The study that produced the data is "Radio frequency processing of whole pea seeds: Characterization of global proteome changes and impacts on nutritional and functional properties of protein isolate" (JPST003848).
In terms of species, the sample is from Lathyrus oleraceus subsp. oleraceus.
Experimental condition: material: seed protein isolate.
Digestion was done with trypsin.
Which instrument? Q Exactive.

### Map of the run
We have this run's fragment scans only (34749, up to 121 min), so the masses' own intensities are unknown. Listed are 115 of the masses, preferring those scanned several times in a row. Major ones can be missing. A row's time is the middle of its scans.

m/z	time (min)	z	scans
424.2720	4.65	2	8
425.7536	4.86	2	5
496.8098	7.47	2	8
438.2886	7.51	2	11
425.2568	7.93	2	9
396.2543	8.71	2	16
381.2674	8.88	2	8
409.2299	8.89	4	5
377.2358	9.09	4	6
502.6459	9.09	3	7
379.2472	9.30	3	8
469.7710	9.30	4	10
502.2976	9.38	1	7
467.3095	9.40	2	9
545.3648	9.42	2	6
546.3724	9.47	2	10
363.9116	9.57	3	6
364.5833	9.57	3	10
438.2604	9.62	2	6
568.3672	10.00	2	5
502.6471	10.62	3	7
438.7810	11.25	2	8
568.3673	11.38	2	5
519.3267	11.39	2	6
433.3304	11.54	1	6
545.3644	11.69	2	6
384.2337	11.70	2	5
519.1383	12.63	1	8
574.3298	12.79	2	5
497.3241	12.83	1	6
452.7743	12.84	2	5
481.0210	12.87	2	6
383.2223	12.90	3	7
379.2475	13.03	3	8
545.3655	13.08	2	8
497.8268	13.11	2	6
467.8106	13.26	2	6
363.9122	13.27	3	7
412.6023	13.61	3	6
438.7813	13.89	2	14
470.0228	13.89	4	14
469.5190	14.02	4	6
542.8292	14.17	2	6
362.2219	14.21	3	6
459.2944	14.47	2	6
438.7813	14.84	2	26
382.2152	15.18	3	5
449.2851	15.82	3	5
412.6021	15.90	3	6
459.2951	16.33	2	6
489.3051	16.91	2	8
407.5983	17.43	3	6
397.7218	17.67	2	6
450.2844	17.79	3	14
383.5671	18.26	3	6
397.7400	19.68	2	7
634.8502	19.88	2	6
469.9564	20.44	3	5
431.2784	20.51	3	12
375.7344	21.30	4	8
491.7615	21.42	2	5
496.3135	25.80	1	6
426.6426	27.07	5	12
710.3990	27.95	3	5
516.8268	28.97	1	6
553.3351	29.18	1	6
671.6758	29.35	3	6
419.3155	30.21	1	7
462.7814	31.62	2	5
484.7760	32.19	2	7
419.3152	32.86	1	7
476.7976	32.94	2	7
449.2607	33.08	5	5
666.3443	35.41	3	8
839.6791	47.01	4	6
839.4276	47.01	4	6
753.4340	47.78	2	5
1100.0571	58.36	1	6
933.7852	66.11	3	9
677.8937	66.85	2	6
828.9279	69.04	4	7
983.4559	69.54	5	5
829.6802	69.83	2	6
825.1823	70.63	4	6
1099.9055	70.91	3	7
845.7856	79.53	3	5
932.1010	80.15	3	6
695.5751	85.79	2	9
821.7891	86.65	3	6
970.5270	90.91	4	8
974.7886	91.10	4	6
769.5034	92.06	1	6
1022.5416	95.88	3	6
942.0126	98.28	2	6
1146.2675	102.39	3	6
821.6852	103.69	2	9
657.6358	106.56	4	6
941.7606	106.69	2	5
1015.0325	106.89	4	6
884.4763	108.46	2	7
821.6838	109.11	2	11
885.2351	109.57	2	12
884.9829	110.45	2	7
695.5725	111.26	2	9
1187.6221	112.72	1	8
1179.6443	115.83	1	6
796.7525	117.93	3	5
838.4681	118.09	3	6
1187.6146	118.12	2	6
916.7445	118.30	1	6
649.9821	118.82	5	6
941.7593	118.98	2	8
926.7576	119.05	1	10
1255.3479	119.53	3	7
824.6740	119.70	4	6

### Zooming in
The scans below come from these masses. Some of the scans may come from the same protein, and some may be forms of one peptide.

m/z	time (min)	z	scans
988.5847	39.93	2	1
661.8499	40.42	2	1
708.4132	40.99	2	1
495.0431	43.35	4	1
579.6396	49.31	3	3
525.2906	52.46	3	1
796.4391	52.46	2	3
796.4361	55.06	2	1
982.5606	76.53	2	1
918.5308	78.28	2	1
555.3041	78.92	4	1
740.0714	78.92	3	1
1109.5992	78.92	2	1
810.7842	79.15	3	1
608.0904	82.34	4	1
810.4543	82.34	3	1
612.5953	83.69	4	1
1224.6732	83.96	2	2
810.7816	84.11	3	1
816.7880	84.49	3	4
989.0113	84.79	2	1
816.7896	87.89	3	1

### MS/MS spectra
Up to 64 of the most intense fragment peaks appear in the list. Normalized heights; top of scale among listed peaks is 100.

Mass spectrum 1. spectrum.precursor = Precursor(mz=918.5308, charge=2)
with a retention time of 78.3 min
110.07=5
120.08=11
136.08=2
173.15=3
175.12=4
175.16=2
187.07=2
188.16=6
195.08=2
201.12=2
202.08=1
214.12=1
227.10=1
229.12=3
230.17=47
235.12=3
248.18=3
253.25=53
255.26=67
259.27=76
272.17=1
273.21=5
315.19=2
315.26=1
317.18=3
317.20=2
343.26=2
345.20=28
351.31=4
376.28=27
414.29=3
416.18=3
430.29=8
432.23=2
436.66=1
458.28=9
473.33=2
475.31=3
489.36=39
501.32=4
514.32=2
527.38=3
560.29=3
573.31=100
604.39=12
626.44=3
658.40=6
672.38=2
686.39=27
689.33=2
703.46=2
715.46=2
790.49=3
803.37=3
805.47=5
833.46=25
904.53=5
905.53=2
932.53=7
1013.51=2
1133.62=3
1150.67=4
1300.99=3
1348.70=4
Rank 1: (+229.16)-DLDLFVNSVDLK(+229.16) - low, 50%; (+229.16)-DLDIFVNSVDIK(+229.16) - low, 50%
From: Vicilin 47k (vc-2, D3VNE0)
Ion assignments (first sequence): 376.28 [y_1], 489.36 [y_2], 604.39 [y_3], 703.46 [y_4], 790.49 [y_5], 904.53 [y_6], 1150.67 [y_8], 345.20 [b_1], 458.28 [b_2], 573.31 [b_3], 686.39 [b_4], 833.46 [b_5], 932.53 [b_6], 317.20 [a_1], 430.29 [a_2], 658.40 [a_4], 805.47 [a_5], 201.12 [internal-LD-CO], 202.08 [internal-NS], 214.12 [internal-VN], 229.12 [internal-LD], 416.18 [internal-NSVD], 120.08 [F immonium], 230.17 [whole tag]

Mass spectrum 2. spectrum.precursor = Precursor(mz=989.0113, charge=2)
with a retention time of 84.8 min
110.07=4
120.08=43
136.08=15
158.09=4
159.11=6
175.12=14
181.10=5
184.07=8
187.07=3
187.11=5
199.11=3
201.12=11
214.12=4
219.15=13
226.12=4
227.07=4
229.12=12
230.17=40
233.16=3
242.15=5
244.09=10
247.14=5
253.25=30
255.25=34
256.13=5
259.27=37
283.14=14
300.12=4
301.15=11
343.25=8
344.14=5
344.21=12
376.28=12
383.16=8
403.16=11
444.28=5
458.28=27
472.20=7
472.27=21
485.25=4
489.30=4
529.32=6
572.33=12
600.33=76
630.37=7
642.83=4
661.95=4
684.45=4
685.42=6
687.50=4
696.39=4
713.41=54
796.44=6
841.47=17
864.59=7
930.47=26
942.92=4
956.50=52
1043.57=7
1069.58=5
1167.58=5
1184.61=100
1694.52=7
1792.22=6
Rank 1: (+229.16)-NQQLQDLDLFVNSVD - low, 50%; (+229.16)-NQQLQDLDIFVNSVD - low, 50%
From: Vicilin 47k (vc-2, D3VNE0)
Ion assignments (first sequence): 344.21 [b_1], 472.27 [b_2], 600.33 [b_3], 713.41 [b_4], 841.47 [b_5], 956.50 [b_6], 1069.58 [b_7], 1184.61 [b_8], 696.39 [b_4-NH3], 1167.58 [b_8-NH3], 444.28 [a_2], 572.33 [a_3], 685.42 [a_4], 159.11 [internal-SV-CO], 187.11 [internal-SV], 201.12 [internal-DL-CO], 214.12 [internal-VN], 219.15 [internal-FV-CO], 229.12 [internal-DL], 242.15 [internal-QL], 244.09 [internal-QD], 247.14 [internal-FV], 283.14 [internal-VNS-H2O], 301.15 [internal-VNS], 344.14 [internal-DLD], 472.20 [internal-QDLD], 120.08 [F immonium], 230.17 [whole tag]

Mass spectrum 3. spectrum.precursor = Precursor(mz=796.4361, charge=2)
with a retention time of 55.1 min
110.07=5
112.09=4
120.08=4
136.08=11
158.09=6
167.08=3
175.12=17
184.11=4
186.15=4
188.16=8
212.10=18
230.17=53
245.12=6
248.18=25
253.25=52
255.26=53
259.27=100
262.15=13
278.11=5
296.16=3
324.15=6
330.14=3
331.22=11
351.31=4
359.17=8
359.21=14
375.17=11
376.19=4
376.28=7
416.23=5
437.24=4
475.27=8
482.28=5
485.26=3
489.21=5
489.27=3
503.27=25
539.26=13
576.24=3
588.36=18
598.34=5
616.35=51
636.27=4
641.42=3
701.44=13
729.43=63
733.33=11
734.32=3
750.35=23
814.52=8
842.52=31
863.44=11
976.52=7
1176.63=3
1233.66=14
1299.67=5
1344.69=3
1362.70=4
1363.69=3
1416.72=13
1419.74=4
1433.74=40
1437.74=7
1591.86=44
Rank 1: (+229.16)-EGSLLLPNYNSR - very high, 99%
From: Vicilin 47k (vc-2, D3VNE0)
Ion assignments: 175.12 [y_1], 262.15 [y_2], 376.19 [y_3], 539.26 [y_4], 750.35 [y_6], 863.44 [y_7], 976.52 [y_8], 1176.63 [y_10], 1233.66 [y_11], 359.21 [b_1], 416.23 [b_2], 503.27 [b_3], 616.35 [b_4], 729.43 [b_5], 842.52 [b_6], 158.09 [y_1-NH3], 245.12 [y_2-NH3], 359.17 [y_3-NH3], 636.27 [y_5-NH3], 733.33 [y_6-NH3], 485.26 [b_3-H2O], 598.34 [b_4-H2O], 331.22 [a_1], 475.27 [a_3], 588.36 [a_4], 701.44 [a_5], 814.52 [a_6], 1591.86 [prec], 375.17 [internal-PNY], 489.21 [internal-PNYN], 576.24 [internal-PNYNS], 112.09 [R-NH3 immonium], 136.08 [Y immonium], 230.17 [whole tag]

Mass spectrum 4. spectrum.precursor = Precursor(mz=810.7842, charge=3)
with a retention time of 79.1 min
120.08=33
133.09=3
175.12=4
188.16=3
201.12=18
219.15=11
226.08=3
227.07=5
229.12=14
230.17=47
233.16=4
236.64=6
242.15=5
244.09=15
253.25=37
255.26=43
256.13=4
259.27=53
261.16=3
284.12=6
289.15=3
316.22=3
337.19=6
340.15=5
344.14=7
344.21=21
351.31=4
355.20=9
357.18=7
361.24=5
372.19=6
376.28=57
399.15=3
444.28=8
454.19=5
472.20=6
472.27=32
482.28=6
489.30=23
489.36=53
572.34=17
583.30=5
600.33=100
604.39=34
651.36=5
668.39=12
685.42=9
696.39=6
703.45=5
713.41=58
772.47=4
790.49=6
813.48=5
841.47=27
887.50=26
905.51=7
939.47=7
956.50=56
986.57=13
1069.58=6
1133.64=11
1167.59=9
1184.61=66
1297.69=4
Rank 1: (+229.16)-NQQLQDLDLFVN(-17.03)SVDLK(+229.16) - very low, 35%; (+229.16)-NQQLQDLDIFVN(-17.03)SVDIK(+229.16) - very low, 35%
From: Vicilin 47k (vc-2, D3VNE0), if the peptide is right
Ion assignments (first sequence): 376.28 [y_1], 489.36 [y_2], 604.39 [y_3], 703.45 [y_4], 790.49 [y_5], 887.50 [y_6], 986.57 [y_7], 1133.64 [y_8], 344.21 [b_1], 472.27 [b_2], 600.33 [b_3], 713.41 [b_4], 841.47 [b_5], 956.50 [b_6], 1069.58 [b_7], 1184.61 [b_8], 1297.69 [b_9], 772.47 [y_5-H2O], 583.30 [b_3-NH3], 696.39 [b_4-NH3], 939.47 [b_6-NH3], 1167.59 [b_8-NH3], 316.22 [a_1], 444.28 [a_2], 572.34 [a_3], 685.42 [a_4], 813.48 [a_5], 201.12 [internal-DL-CO], 229.12 [internal-DL], 233.16 [internal-LF-CO], 242.15 [internal-QL], 244.09 [internal-QD], 261.16 [internal-LF], 284.12 [internal-VN(-17.03)S], 344.14 [internal-DLD], 357.18 [internal-LQD], 399.15 [internal-N(-17.03)SVD], 472.20 [internal-QDLD], 120.08 [F immonium], 230.17 [whole tag]

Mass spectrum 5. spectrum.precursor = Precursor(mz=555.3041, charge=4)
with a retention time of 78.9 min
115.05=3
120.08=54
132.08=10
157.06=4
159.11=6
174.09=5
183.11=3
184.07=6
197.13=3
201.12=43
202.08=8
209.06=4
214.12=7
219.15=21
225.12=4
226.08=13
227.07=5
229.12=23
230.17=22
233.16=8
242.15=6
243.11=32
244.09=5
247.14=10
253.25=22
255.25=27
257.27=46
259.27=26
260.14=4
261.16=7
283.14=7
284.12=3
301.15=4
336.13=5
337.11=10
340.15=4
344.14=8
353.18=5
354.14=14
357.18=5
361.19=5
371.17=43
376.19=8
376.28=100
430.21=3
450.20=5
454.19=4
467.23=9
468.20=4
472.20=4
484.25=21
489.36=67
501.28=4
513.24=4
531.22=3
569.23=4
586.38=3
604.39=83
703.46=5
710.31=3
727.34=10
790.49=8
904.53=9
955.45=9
Rank 1: NQQLQDLDLFVNSVDLK(+229.16) - low, 50%; NQQLQDLDIFVNSVDIK(+229.16) - low, 50%
From: Vicilin 47k (vc-2, D3VNE0)
Ion assignments (first sequence): 376.28 [y_1], 489.36 [y_2], 604.39 [y_3], 703.46 [y_4], 790.49 [y_5], 904.53 [y_6], 243.11 [b_2], 371.17 [b_3], 484.25 [b_4], 727.34 [b_6], 955.45 [b_8], 586.38 [y_3-H2O], 226.08 [b_2-NH3], 354.14 [b_3-NH3], 467.23 [b_4-NH3], 710.31 [b_6-NH3], 174.09 [internal-NS-CO], 184.07 [internal-NS-H2O], 201.12 [internal-DL-CO], 202.08 [internal-NS], 214.12 [internal-VN], 219.15 [internal-FV-CO], 229.12 [internal-DL], 233.16 [internal-LF-CO], 242.15 [internal-QL], 244.09 [internal-QD], 247.14 [internal-FV], 261.16 [internal-LF], 283.14 [internal-VNS-H2O], 301.15 [internal-VNS], 344.14 [internal-DLD], 357.18 [internal-LQD], 361.19 [internal-FVN], 376.19 [internal-DLF], 472.20 [internal-QDLD], 120.08 [F immonium], 230.17 [whole tag]

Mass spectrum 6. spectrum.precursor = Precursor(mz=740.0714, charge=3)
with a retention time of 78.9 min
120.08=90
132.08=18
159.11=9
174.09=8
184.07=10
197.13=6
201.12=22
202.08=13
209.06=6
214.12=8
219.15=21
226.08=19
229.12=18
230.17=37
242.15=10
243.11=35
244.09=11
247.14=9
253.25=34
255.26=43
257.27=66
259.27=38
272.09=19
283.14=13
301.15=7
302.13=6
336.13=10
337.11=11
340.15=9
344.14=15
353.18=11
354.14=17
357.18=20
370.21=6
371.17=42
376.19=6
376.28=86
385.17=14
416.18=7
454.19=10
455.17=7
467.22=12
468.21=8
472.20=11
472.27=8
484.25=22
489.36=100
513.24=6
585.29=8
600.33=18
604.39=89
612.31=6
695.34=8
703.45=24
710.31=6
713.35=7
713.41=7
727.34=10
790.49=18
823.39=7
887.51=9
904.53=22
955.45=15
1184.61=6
Rank 1: NQQLQDLDLFVNSVDLK(+229.16) - low, 50%; NQQLQDLDIFVNSVDIK(+229.16) - low, 50%
From: Vicilin 47k (vc-2, D3VNE0)
Ion assignments (first sequence): 376.28 [y_1], 489.36 [y_2], 604.39 [y_3], 703.45 [y_4], 790.49 [y_5], 904.53 [y_6], 243.11 [b_2], 371.17 [b_3], 484.25 [b_4], 612.31 [b_5], 727.34 [b_6], 955.45 [b_8], 887.51 [y_6-NH3], 226.08 [b_2-NH3], 354.14 [b_3-NH3], 467.22 [b_4-NH3], 710.31 [b_6-NH3], 823.39 [b_7-NH3], 174.09 [internal-NS-CO], 184.07 [internal-NS-H2O], 201.12 [internal-DL-CO], 202.08 [internal-NS], 214.12 [internal-VN], 219.15 [internal-FV-CO], 229.12 [internal-DL], 242.15 [internal-QL], 244.09 [internal-QD], 247.14 [internal-FV], 283.14 [internal-VNS-H2O], 301.15 [internal-VNS], 302.13 [internal-SVD], 344.14 [internal-DLD], 357.18 [internal-LQD], 370.21 [internal-QQL], 376.19 [internal-DLF], 416.18 [internal-NSVD], 472.20 [internal-QDLD], 120.08 [F immonium], 230.17 [whole tag]

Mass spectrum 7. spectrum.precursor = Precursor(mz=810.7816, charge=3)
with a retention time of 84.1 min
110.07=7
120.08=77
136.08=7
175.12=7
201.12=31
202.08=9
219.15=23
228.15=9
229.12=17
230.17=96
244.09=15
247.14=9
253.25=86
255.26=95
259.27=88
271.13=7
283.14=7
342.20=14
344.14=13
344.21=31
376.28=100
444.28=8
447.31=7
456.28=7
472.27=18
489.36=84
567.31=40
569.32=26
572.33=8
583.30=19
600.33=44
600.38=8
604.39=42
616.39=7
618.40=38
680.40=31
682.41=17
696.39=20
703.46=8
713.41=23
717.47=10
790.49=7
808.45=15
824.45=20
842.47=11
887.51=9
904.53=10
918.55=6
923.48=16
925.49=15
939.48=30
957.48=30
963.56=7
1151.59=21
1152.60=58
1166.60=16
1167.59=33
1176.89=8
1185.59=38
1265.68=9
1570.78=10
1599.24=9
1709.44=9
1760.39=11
Rank 1: unassigned

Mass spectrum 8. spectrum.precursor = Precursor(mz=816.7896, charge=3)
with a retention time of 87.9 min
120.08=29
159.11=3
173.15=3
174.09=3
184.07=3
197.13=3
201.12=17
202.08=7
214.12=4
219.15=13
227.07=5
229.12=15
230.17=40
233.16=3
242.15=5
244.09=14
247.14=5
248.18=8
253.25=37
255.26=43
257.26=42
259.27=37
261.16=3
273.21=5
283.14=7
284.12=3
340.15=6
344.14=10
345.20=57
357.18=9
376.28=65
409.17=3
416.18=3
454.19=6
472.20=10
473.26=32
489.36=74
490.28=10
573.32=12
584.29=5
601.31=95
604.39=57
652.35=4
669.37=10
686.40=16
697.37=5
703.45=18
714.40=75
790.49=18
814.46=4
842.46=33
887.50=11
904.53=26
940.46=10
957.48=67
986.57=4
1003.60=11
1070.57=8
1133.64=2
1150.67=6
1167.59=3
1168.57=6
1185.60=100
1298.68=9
Rank 1: (+229.16)-N(+0.98)QQLQDLDLFVNSVDLK(+229.16) - low, 50%; (+229.16)-N(+0.98)QQLQDLDIFVNSVDIK(+229.16) - low, 50%
From: Vicilin 47k (vc-2, D3VNE0)
Ion assignments (first sequence): 376.28 [y_1], 489.36 [y_2], 604.39 [y_3], 703.45 [y_4], 790.49 [y_5], 904.53 [y_6], 1003.60 [y_7], 1150.67 [y_8], 345.20 [b_1], 473.26 [b_2], 601.31 [b_3], 714.40 [b_4], 842.46 [b_5], 957.48 [b_6], 1070.57 [b_7], 1185.60 [b_8], 1298.68 [b_9], 887.50 [y_6-NH3], 986.57 [y_7-NH3], 1133.64 [y_8-NH3], 584.29 [b_3-NH3], 697.37 [b_4-NH3], 940.46 [b_6-NH3], 1167.59 [b_8-H2O], 1168.57 [b_8-NH3], 573.32 [a_3], 686.40 [a_4], 814.46 [a_5], 174.09 [internal-NS-CO], 184.07 [internal-NS-H2O], 201.12 [internal-DL-CO], 202.08 [internal-NS], 214.12 [internal-VN], 219.15 [internal-FV-CO], 229.12 [internal-DL], 233.16 [internal-LF-CO], 242.15 [internal-QL], 244.09 [internal-QD], 247.14 [internal-FV], 261.16 [internal-LF], 344.14 [internal-DLD], 357.18 [internal-LQD], 416.18 [internal-NSVD], 472.20 [internal-QDLD], 120.08 [F immonium], 230.17 [whole tag]

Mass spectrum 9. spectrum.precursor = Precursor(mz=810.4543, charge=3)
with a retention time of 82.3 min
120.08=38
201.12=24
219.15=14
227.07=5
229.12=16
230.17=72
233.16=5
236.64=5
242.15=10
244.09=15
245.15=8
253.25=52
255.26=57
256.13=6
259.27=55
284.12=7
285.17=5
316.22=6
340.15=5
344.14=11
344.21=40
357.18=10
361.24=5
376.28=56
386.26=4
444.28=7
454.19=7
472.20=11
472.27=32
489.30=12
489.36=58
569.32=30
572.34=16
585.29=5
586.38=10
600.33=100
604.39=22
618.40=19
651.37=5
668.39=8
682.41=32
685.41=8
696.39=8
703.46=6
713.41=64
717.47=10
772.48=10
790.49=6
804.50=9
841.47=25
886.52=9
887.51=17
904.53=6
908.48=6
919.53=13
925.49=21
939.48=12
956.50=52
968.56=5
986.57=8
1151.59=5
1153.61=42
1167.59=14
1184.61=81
Rank 1: no peptide assigned

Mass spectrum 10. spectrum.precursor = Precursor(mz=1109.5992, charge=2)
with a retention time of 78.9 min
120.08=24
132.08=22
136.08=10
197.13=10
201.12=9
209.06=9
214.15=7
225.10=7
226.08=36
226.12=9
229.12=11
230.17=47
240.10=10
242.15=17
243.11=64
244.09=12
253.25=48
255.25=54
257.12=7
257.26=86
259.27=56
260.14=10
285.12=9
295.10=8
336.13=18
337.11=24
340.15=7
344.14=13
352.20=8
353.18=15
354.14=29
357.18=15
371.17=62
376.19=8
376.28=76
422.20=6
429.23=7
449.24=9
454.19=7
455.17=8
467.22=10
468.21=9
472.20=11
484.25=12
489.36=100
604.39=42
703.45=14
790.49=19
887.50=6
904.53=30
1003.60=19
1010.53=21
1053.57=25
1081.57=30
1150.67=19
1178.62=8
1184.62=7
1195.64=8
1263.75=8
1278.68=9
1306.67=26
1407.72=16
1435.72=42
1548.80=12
Rank 1: NQQLQDLDLFVNSVDLK(+229.16) - low, 50%; NQQLQDLDIFVNSVDIK(+229.16) - low, 50%
From: Vicilin 47k (vc-2, D3VNE0)
Ion assignments (first sequence): 376.28 [y_1], 489.36 [y_2], 604.39 [y_3], 703.45 [y_4], 790.49 [y_5], 904.53 [y_6], 1003.60 [y_7], 1150.67 [y_8], 1263.75 [y_9], 243.11 [b_2], 371.17 [b_3], 484.25 [b_4], 887.50 [y_6-NH3], 225.10 [b_2-H2O], 226.08 [b_2-NH3], 354.14 [b_3-NH3], 467.22 [b_4-NH3], 201.12 [internal-DL-CO], 214.15 [internal-QL-CO], 229.12 [internal-DL], 242.15 [internal-QL], 244.09 [internal-QD], 257.12 [internal-QQ], 344.14 [internal-DLD], 357.18 [internal-LQD], 376.19 [internal-DLF], 472.20 [internal-QDLD], 120.08 [F immonium], 230.17 [whole tag]

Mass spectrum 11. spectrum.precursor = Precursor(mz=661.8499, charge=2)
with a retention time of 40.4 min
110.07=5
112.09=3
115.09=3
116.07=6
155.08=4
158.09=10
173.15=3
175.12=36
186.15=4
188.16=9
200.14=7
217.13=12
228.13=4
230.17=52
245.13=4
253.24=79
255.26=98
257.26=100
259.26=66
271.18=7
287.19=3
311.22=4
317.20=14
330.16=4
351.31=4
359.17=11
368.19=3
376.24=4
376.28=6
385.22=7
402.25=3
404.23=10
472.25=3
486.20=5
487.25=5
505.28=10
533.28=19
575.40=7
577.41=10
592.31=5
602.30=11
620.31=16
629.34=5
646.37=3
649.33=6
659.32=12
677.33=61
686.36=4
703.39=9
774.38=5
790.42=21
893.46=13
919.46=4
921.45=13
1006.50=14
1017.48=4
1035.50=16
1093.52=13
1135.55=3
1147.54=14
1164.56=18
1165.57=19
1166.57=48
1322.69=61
Rank 1: (+229.16)-SSESGPFNLR - very high, 99%
From: Vicilin 47k (vc-2, D3VNE0)
Ion assignments: 175.12 [y_1], 402.25 [y_3], 646.37 [y_5], 703.39 [y_6], 790.42 [y_7], 919.46 [y_8], 1006.50 [y_9], 317.20 [b_1], 404.23 [b_2], 533.28 [b_3], 620.31 [b_4], 677.33 [b_5], 774.38 [b_6], 921.45 [b_7], 1035.50 [b_8], 158.09 [y_1-NH3], 271.18 [y_2-NH3], 385.22 [y_3-NH3], 629.34 [y_5-NH3], 686.36 [y_6-NH3], 602.30 [b_4-H2O], 659.32 [b_5-H2O], 1017.48 [b_8-H2O], 376.24 [a_2], 505.28 [a_3], 592.31 [a_4], 649.33 [a_5], 893.46 [a_7], 1322.69 [prec], 359.17 [internal-PFN], 472.25 [internal-PFNL], 112.09 [R-NH3 immonium], 230.17 [whole tag]

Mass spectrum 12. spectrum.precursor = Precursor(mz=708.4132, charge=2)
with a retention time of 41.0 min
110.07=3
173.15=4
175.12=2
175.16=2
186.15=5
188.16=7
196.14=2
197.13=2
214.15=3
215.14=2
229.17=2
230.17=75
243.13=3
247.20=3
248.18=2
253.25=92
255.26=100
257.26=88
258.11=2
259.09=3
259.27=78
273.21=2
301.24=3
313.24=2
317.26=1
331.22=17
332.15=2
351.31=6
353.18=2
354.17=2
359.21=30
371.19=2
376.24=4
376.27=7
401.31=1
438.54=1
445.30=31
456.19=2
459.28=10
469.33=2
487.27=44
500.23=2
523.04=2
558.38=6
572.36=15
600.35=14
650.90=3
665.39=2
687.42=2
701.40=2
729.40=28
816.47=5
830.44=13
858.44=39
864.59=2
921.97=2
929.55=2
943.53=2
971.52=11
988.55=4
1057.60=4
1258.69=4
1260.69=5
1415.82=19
Rank 1: (+229.16)-EQIEELS(-18.01)K(+229.16) - high, 90%
From: Vicilin 47k (vc-2, D3VNE0)
Ion assignments: 376.27 [y_1], 445.30 [y_2], 558.38 [y_3], 687.42 [y_4], 816.47 [y_5], 929.55 [y_6], 1057.60 [y_7], 359.21 [b_1], 487.27 [b_2], 600.35 [b_3], 729.40 [b_4], 858.44 [b_5], 971.52 [b_6], 331.22 [a_1], 459.28 [a_2], 572.36 [a_3], 701.40 [a_4], 830.44 [a_5], 943.53 [a_6], 1415.82 [prec], 353.18 [internal-QIE-H2O], 371.19 [internal-QIE], 500.23 [internal-QIEE], 230.17 [whole tag]

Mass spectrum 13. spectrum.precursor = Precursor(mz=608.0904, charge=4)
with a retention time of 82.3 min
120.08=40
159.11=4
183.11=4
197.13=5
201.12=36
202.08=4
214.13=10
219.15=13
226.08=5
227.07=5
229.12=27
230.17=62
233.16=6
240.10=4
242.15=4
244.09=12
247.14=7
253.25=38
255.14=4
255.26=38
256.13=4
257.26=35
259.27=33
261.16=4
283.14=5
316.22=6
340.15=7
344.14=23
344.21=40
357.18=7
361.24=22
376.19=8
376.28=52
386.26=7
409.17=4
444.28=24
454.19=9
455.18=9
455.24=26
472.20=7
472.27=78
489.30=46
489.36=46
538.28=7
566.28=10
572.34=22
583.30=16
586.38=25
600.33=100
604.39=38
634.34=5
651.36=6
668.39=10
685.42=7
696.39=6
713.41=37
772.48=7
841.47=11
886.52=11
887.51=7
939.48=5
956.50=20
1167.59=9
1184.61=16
Rank 1: (+229.16)-NQQLQDLDLFVNS(-18.01)VDLK(+229.16) - low, 40%; (+229.16)-NQQLQDLDIFVNS(-18.01)VDIK(+229.16) - low, 40%; (+229.16)-NQQLQDLDLFVNSVD(-18.01)LK(+229.16) - very low, 10%
From: Vicilin 47k (vc-2, D3VNE0)
Ion assignments (first sequence): 376.28 [y_1], 489.36 [y_2], 604.39 [y_3], 772.48 [y_5], 886.52 [y_6], 344.21 [b_1], 472.27 [b_2], 600.33 [b_3], 713.41 [b_4], 841.47 [b_5], 956.50 [b_6], 1184.61 [b_8], 586.38 [y_3-H2O], 455.24 [b_2-NH3], 583.30 [b_3-NH3], 696.39 [b_4-NH3], 939.48 [b_6-NH3], 1167.59 [b_8-NH3], 316.22 [a_1], 444.28 [a_2], 572.34 [a_3], 201.12 [internal-DL-CO], 219.15 [internal-FV-CO], 229.12 [internal-DL], 233.16 [internal-LF-CO], 242.15 [internal-QL], 244.09 [internal-QD], 247.14 [internal-FV], 261.16 [internal-LF], 283.14 [internal-VNS(-18.01)], 344.14 [internal-DLD], 357.18 [internal-LQD], 376.19 [internal-DLF], 472.20 [internal-QDLD], 120.08 [F immonium], 230.17 [whole tag]

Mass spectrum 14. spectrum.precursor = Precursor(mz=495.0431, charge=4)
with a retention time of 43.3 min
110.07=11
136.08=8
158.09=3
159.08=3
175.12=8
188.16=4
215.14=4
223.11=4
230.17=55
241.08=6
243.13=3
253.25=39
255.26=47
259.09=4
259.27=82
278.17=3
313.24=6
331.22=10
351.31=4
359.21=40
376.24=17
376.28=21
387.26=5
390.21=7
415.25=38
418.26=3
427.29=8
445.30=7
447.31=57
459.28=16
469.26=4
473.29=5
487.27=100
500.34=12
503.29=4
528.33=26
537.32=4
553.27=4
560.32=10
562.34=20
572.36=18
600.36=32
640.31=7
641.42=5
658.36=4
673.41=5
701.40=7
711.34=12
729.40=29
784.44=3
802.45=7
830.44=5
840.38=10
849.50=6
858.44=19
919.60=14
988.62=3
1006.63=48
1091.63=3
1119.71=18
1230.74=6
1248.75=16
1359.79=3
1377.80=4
Relative to scan 12, the neutral mass is about 561.33 Da heavier. The peaks in common include scan 12's b_1, b_2, b_3, b_4, b_5 and y_1. Moved by the same mass: scan 12's y_2 to 1006.63 (y_5 here), y_3 to 1119.71 (y_6 here), y_4 to 1248.75 (y_7 here), y_5 to 1377.80 (y_8 here).
Rank 1: (+229.16)-EQIEELSK(+229.16)N(+0.98)AK(+229.16) - very high, 99%
From: Vicilin 47k (vc-2, D3VNE0)
Ion assignments: 376.28 [y_1], 447.31 [y_2], 562.34 [y_3], 919.60 [y_4], 1006.63 [y_5], 1119.71 [y_6], 1248.75 [y_7], 1377.80 [y_8], 359.21 [b_1], 487.27 [b_2], 600.36 [b_3], 729.40 [b_4], 858.44 [b_5], 988.62 [y_5-H2O], 1230.74 [y_7-H2O], 1359.79 [y_8-H2O], 469.26 [b_2-H2O], 331.22 [a_1], 459.28 [a_2], 572.36 [a_3], 701.40 [a_4], 830.44 [a_5], 215.14 [internal-IE-CO], 241.08 [internal-EE-H2O], 243.13 [internal-IE], 259.09 [internal-EE], 427.29 [internal-SK(+229.16)-H2O], 445.30 [internal-SK(+229.16)], 473.29 [internal-K(+229.16)N(+0.98)], 560.32 [internal-SK(+229.16)N(+0.98)], 673.41 [internal-LSK(+229.16)N(+0.98)], 230.17 [whole tag]

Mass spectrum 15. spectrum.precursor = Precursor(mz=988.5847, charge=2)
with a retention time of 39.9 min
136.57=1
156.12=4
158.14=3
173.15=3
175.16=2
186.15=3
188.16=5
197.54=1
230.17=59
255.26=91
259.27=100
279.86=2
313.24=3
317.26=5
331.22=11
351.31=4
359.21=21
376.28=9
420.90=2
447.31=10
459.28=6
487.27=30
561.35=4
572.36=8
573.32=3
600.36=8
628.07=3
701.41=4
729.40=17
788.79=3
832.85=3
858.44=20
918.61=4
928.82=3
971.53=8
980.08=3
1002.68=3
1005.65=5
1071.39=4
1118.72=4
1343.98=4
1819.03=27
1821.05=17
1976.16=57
Against scan 14, the neutral mass is about 0.99 Da lighter. Recurring here: scan 14's b_1, b_2, b_3, b_4, b_5, y_1 and y_2. Shifted by that mass: scan 14's y_3 to 561.35, y_4 to 918.61, y_5 to 1005.65, y_6 to 1118.72.
Rank 1: (+229.16)-EQIEELSK(+229.16)NAK(+229.16) - very high, 99%
From: Vicilin 47k (vc-2, D3VNE0)
Ion assignments: 376.28 [y_1], 447.31 [y_2], 561.35 [y_3], 918.61 [y_4], 1005.65 [y_5], 1118.72 [y_6], 359.21 [b_1], 487.27 [b_2], 600.36 [b_3], 729.40 [b_4], 858.44 [b_5], 971.53 [b_6], 331.22 [a_1], 459.28 [a_2], 572.36 [a_3], 980.08 [prec-NH3^2+], 1976.16 [prec], 230.17 [whole tag]

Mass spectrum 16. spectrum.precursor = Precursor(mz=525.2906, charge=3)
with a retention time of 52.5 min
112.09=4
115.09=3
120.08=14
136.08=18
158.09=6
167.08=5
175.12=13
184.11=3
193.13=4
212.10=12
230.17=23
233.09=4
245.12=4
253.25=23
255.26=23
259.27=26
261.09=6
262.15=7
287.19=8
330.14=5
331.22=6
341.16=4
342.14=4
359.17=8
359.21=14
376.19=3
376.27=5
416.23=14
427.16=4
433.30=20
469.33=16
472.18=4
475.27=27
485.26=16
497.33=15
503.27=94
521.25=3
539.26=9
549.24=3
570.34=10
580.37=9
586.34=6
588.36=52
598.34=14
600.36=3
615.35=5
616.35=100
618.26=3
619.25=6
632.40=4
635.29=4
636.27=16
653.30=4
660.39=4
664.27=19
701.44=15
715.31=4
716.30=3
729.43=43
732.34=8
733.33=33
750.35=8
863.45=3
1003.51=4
Rank 1: no confident match

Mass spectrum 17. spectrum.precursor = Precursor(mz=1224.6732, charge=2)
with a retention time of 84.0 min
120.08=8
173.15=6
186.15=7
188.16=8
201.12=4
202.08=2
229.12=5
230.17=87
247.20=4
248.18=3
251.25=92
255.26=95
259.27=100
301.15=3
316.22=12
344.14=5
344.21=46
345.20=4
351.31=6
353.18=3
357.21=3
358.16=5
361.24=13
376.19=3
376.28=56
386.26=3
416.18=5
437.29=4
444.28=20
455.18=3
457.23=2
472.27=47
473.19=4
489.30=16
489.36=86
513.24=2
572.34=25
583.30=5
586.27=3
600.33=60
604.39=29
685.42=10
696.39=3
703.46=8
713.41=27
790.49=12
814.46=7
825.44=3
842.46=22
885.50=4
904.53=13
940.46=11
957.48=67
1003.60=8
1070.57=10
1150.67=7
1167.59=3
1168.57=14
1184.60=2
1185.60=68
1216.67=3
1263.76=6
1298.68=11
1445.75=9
Rank 1: (+229.16)-NQQLQ(+0.98)DLDLFVNSVDLK(+229.16) - low, 50%; (+229.16)-NQQLQ(+0.98)DLDIFVNSVDIK(+229.16) - low, 50%
From: Vicilin 47k (vc-2, D3VNE0)
Ion assignments (first sequence): 376.28 [y_1], 489.36 [y_2], 604.39 [y_3], 703.46 [y_4], 790.49 [y_5], 904.53 [y_6], 1003.60 [y_7], 1150.67 [y_8], 1263.76 [y_9], 344.21 [b_1], 472.27 [b_2], 600.33 [b_3], 713.41 [b_4], 842.46 [b_5], 957.48 [b_6], 1070.57 [b_7], 1185.60 [b_8], 1298.68 [b_9], 1445.75 [b_10], 583.30 [b_3-NH3], 696.39 [b_4-NH3], 825.44 [b_5-NH3], 940.46 [b_6-NH3], 1167.59 [b_8-H2O], 1168.57 [b_8-NH3], 316.22 [a_1], 444.28 [a_2], 572.34 [a_3], 685.42 [a_4], 814.46 [a_5], 201.12 [internal-DL-CO], 202.08 [internal-NS], 229.12 [internal-DL], 301.15 [internal-VNS], 344.14 [internal-DLD], 358.16 [internal-LQ(+0.98)D], 376.19 [internal-DLF], 416.18 [internal-NSVD], 457.23 [internal-DLDL], 473.19 [internal-Q(+0.98)DLD], 120.08 [F immonium], 230.17 [whole tag]

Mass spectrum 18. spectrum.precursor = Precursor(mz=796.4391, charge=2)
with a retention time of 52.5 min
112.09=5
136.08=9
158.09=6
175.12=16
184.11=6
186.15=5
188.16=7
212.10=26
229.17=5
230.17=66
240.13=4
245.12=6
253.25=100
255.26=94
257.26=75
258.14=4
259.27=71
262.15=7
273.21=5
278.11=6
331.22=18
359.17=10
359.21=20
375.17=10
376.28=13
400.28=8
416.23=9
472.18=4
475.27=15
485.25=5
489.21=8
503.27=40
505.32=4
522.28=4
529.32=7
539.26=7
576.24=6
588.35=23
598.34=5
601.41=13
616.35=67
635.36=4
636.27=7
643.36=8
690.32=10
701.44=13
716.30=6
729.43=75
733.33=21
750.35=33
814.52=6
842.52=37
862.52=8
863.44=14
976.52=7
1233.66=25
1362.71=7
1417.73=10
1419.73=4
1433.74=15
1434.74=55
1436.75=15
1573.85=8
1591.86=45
The same precursor as scan 3, but 3 min earlier. The peaks in common include that scan's b_6, y_1, y_2, y_4, y_6, y_7, y_8 and y_11.
Rank 1: (+229.16)-EGSLLLPNYNSR - very high, 99%
From: Vicilin 47k (vc-2, D3VNE0)
Ion assignments: 175.12 [y_1], 262.15 [y_2], 539.26 [y_4], 750.35 [y_6], 863.44 [y_7], 976.52 [y_8], 1233.66 [y_11], 359.21 [b_1], 416.23 [b_2], 503.27 [b_3], 616.35 [b_4], 729.43 [b_5], 842.52 [b_6], 158.09 [y_1-NH3], 245.12 [y_2-NH3], 359.17 [y_3-NH3], 636.27 [y_5-NH3], 733.33 [y_6-NH3], 485.25 [b_3-H2O], 598.34 [b_4-H2O], 331.22 [a_1], 475.27 [a_3], 588.35 [a_4], 701.44 [a_5], 814.52 [a_6], 1591.86 [prec], 240.13 [internal-GSL-H2O], 258.14 [internal-GSL], 375.17 [internal-PNY], 489.21 [internal-PNYN], 576.24 [internal-PNYNS], 112.09 [R-NH3 immonium], 136.08 [Y immonium], 230.17 [whole tag]

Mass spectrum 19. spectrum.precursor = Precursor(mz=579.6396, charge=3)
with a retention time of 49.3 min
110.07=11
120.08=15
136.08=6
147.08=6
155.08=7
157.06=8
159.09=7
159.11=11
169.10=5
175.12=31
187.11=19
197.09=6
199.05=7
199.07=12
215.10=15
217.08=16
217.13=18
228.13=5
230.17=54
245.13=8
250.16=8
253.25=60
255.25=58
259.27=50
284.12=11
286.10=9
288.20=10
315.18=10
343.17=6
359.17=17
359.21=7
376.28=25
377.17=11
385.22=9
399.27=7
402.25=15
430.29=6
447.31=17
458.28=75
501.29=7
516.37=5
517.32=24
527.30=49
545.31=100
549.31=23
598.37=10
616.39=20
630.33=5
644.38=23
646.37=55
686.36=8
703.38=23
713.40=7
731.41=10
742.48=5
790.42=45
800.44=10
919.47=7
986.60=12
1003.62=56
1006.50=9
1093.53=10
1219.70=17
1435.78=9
Against scan 11, the neutral mass is about 414.21 Da heavier. Shared peaks include scan 11's y_1, y_3, y_5, y_6, y_7, y_8 and y_9. Moved by the same mass: scan 11's b_1 to 731.41 (b_4 here).
Rank 1: (+229.16)-K(+100.02)SVSSESGPFNLR - high, 90%
From: Vicilin 47k (vc-2, D3VNE0)
Ion assignments: 175.12 [y_1], 288.20 [y_2], 402.25 [y_3], 549.31 [y_4], 646.37 [y_5], 703.38 [y_6], 790.42 [y_7], 919.47 [y_8], 1006.50 [y_9], 1093.53 [y_10], 458.28 [b_1], 545.31 [b_2], 644.38 [b_3], 731.41 [b_4], 385.22 [y_3-NH3], 315.18 [y_5-NH3^2+], 686.36 [y_6-NH3], 527.30 [b_2-H2O], 713.40 [b_4-H2O], 800.44 [b_5-H2O], 430.29 [a_1], 517.32 [a_2], 616.39 [a_3], 155.08 [internal-GP], 159.11 [internal-SV-CO], 169.10 [internal-SV-H2O], 187.11 [internal-SV], 199.07 [internal-SE-H2O], 217.08 [internal-SE], 217.13 [internal-PF-CO], 228.13 [internal-NL], 245.13 [internal-PF], 359.17 [internal-PFN], 120.08 [F immonium], 230.17 [whole tag]

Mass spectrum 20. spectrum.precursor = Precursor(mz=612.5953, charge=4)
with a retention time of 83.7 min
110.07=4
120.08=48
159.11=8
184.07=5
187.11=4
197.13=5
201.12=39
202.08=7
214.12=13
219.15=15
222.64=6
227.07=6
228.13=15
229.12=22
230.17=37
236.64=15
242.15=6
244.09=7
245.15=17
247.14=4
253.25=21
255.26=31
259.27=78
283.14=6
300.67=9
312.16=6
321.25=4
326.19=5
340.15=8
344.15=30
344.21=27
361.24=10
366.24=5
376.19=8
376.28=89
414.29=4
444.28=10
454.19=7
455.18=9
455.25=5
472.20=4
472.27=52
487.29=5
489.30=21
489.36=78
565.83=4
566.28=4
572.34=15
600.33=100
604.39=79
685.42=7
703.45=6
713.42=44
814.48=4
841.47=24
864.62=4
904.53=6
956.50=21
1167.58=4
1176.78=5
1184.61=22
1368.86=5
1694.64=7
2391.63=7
Rank 1: (+229.16)-NQQLQDLDLFVNSVDLK(+229.16) - low, 50%; (+229.16)-NQQLQDLDIFVNSVDIK(+229.16) - low, 50%
From: Vicilin 47k (vc-2, D3VNE0)
Ion assignments (first sequence): 376.28 [y_1], 489.36 [y_2], 604.39 [y_3], 703.45 [y_4], 904.53 [y_6], 344.21 [b_1], 472.27 [b_2], 600.33 [b_3], 713.42 [b_4], 841.47 [b_5], 956.50 [b_6], 1184.61 [b_8], 455.25 [b_2-NH3], 1167.58 [b_8-NH3], 444.28 [a_2], 572.34 [a_3], 685.42 [a_4], 159.11 [internal-SV-CO], 184.07 [internal-NS-H2O], 187.11 [internal-SV], 201.12 [internal-DL-CO], 202.08 [internal-NS], 219.15 [internal-FV-CO], 229.12 [internal-DL], 242.15 [internal-QL], 244.09 [internal-QD], 247.14 [internal-FV], 344.15 [internal-DLD], 376.19 [internal-DLF], 472.20 [internal-QDLD], 120.08 [F immonium], 230.17 [whole tag]

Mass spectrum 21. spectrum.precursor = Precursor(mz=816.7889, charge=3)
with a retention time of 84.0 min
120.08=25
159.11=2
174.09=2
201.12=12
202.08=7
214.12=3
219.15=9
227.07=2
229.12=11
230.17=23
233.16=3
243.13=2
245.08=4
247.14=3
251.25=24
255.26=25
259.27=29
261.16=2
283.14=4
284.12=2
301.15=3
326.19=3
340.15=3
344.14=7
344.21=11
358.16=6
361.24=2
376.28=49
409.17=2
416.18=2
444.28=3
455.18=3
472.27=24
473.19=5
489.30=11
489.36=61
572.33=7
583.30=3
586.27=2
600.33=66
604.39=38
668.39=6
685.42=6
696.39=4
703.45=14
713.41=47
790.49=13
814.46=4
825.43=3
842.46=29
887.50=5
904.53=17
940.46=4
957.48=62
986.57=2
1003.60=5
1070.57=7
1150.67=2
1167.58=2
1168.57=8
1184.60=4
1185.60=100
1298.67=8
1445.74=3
Rank 1: (+229.16)-NQQLQ(+0.98)DLDLFVNSVDLK(+229.16) - low, 50%; (+229.16)-NQQLQ(+0.98)DLDIFVNSVDIK(+229.16) - low, 50%
From: Vicilin 47k (vc-2, D3VNE0)
Ion assignments (first sequence): 376.28 [y_1], 489.36 [y_2], 604.39 [y_3], 703.45 [y_4], 790.49 [y_5], 904.53 [y_6], 1003.60 [y_7], 1150.67 [y_8], 344.21 [b_1], 472.27 [b_2], 600.33 [b_3], 713.41 [b_4], 842.46 [b_5], 957.48 [b_6], 1070.57 [b_7], 1185.60 [b_8], 1298.67 [b_9], 1445.74 [b_10], 887.50 [y_6-NH3], 986.57 [y_7-NH3], 583.30 [b_3-NH3], 696.39 [b_4-NH3], 825.43 [b_5-NH3], 940.46 [b_6-NH3], 1167.58 [b_8-H2O], 1168.57 [b_8-NH3], 444.28 [a_2], 572.33 [a_3], 685.42 [a_4], 814.46 [a_5], 174.09 [internal-NS-CO], 201.12 [internal-DL-CO], 202.08 [internal-NS], 214.12 [internal-VN], 219.15 [internal-FV-CO], 229.12 [internal-DL], 233.16 [internal-LF-CO], 243.13 [internal-LQ(+0.98)], 245.08 [internal-Q(+0.98)D], 247.14 [internal-FV], 261.16 [internal-LF], 283.14 [internal-VNS-H2O], 301.15 [internal-VNS], 344.14 [internal-DLD], 358.16 [internal-LQ(+0.98)D], 416.18 [internal-NSVD], 473.19 [internal-Q(+0.98)DLD], 120.08 [F immonium], 230.17 [whole tag]

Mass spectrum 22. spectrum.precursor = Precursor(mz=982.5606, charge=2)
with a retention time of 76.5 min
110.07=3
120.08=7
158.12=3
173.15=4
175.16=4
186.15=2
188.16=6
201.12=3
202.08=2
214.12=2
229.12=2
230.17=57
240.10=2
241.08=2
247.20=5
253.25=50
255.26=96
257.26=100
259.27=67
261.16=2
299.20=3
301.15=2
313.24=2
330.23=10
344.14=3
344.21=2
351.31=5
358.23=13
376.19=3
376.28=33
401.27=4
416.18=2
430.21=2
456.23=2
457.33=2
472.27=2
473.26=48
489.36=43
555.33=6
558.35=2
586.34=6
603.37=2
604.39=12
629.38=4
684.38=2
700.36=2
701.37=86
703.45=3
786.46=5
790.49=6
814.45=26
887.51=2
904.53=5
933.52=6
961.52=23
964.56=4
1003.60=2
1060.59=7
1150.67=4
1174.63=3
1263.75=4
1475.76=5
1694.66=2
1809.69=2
Rank 1: (+229.16)-QDLDLFVNSVDLK(+229.16) - low, 50%; (+229.16)-QDLDIFVNSVDIK(+229.16) - low, 50%
From: Vicilin 47k (vc-2, D3VNE0)
Ion assignments (first sequence): 376.28 [y_1], 489.36 [y_2], 604.39 [y_3], 703.45 [y_4], 790.49 [y_5], 904.53 [y_6], 1003.60 [y_7], 1150.67 [y_8], 1263.75 [y_9], 358.23 [b_1], 473.26 [b_2], 586.34 [b_3], 701.37 [b_4], 814.45 [b_5], 961.52 [b_6], 1060.59 [b_7], 1174.63 [b_8], 1475.76 [b_11], 887.51 [y_6-NH3], 456.23 [b_2-NH3], 330.23 [a_1], 558.35 [a_3], 786.46 [a_5], 933.52 [a_6], 201.12 [internal-DL-CO], 202.08 [internal-NS], 214.12 [internal-VN], 229.12 [internal-DL], 261.16 [internal-LF], 301.15 [internal-VNS], 344.14 [internal-DLD], 376.19 [internal-DLF], 416.18 [internal-NSVD], 120.08 [F immonium], 230.17 [whole tag]

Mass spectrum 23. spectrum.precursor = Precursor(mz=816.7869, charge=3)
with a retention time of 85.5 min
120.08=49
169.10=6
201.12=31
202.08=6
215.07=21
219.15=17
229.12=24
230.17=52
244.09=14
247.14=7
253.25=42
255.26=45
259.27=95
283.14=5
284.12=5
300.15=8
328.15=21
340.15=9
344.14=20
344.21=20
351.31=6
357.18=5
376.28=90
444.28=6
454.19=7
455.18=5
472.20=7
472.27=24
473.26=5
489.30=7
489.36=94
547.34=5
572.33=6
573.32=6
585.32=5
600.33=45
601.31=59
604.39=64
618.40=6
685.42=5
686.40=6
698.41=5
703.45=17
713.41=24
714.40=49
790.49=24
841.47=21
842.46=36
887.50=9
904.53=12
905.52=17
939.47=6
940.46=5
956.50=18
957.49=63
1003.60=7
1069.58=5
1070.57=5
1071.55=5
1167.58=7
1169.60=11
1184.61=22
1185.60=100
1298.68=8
Rank 1: (+229.16)-NQQ(+0.98)LQDLDLFVNSVDLK(+229.16) - very low, 30%; (+229.16)-NQQ(+0.98)LQDLDIFVNSVDIK(+229.16) - very low, 30%; (+229.16)-NQQLQ(+0.98)DLDLFVNSVDLK(+229.16) - very low, 30%; (+229.16)-NQ(+0.98)QLQDLDLFVNSVDLK(+229.16) - very low, 10%
From: Vicilin 47k (vc-2, D3VNE0)
Ion assignments (first sequence): 376.28 [y_1], 489.36 [y_2], 604.39 [y_3], 703.45 [y_4], 790.49 [y_5], 904.53 [y_6], 1003.60 [y_7], 344.21 [b_1], 472.27 [b_2], 601.31 [b_3], 714.40 [b_4], 842.46 [b_5], 957.49 [b_6], 1070.57 [b_7], 1185.60 [b_8], 1298.68 [b_9], 887.50 [y_6-NH3], 939.47 [b_6-H2O], 940.46 [b_6-NH3], 1167.58 [b_8-H2O], 444.28 [a_2], 573.32 [a_3], 686.40 [a_4], 201.12 [internal-DL-CO], 202.08 [internal-NS], 219.15 [internal-FV-CO], 229.12 [internal-DL], 244.09 [internal-QD], 247.14 [internal-FV], 344.14 [internal-DLD], 357.18 [internal-LQD], 472.20 [internal-QDLD], 120.08 [F immonium], 230.17 [whole tag]

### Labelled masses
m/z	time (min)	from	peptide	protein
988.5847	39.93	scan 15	(+229.16)-EQIEELSK(+229.16)NAK(+229.16)	vc-2
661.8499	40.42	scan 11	(+229.16)-SSESGPFNLR	vc-2
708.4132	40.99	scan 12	(+229.16)-EQIEELS(-18.01)K(+229.16)	vc-2
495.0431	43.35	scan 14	(+229.16)-EQIEELSK(+229.16)N(+0.98)AK(+229.16)	vc-2
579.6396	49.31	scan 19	(+229.16)-K(+100.02)SVSSESGPFNLR	vc-2
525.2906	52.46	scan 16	unknown	-
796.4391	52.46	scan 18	(+229.16)-EGSLLLPNYNSR	vc-2
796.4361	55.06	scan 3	(+229.16)-EGSLLLPNYNSR	vc-2
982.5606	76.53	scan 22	(+229.16)-QDLDLFVNSVDLK(+229.16) (I or L uncertain)	vc-2
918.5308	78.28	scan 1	(+229.16)-DLDLFVNSVDLK(+229.16) (I or L uncertain)	vc-2
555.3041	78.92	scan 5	NQQLQDLDLFVNSVDLK(+229.16) (I or L uncertain)	vc-2
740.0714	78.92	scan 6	NQQLQDLDLFVNSVDLK(+229.16) (I or L uncertain)	vc-2
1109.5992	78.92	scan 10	NQQLQDLDLFVNSVDLK(+229.16) (I or L uncertain)	vc-2
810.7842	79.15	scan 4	(+229.16)-NQQLQDLDLFVN(-17.03)SVDLK(+229.16) (only a guess)	vc-2, if the peptide is right
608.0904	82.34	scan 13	(+229.16)-NQQLQDLDLFVNS(-18.01)VDLK(+229.16) (site uncertain)	vc-2
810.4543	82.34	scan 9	unknown	-
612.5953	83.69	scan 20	(+229.16)-NQQLQDLDLFVNSVDLK(+229.16) (I or L uncertain)	vc-2
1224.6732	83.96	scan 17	(+229.16)-NQQLQ(+0.98)DLDLFVNSVDLK(+229.16) (I or L uncertain)	vc-2
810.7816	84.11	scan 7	unknown	-
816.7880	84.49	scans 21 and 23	(+229.16)-NQQLQ(+0.98)DLDLFVNSVDLK(+229.16) (I or L uncertain)	vc-2
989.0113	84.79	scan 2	(+229.16)-NQQLQDLDLFVNSVD (I or L uncertain)	vc-2
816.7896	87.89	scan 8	(+229.16)-N(+0.98)QQLQDLDLFVNSVDLK(+229.16) (I or L uncertain)	vc-2

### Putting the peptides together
- Scans 1, 2, 3, 5, 6, 8, 10, 11, 12, 13, 14, 15, 17, 18, 19, 20, 21, 22 and 23: 9 peptides of Vicilin 47k (vc-2, D3VNE0). These scans cover residues 229-239, 244-256 and 277-305 of its 441 residues. Scan 4 may belong here too.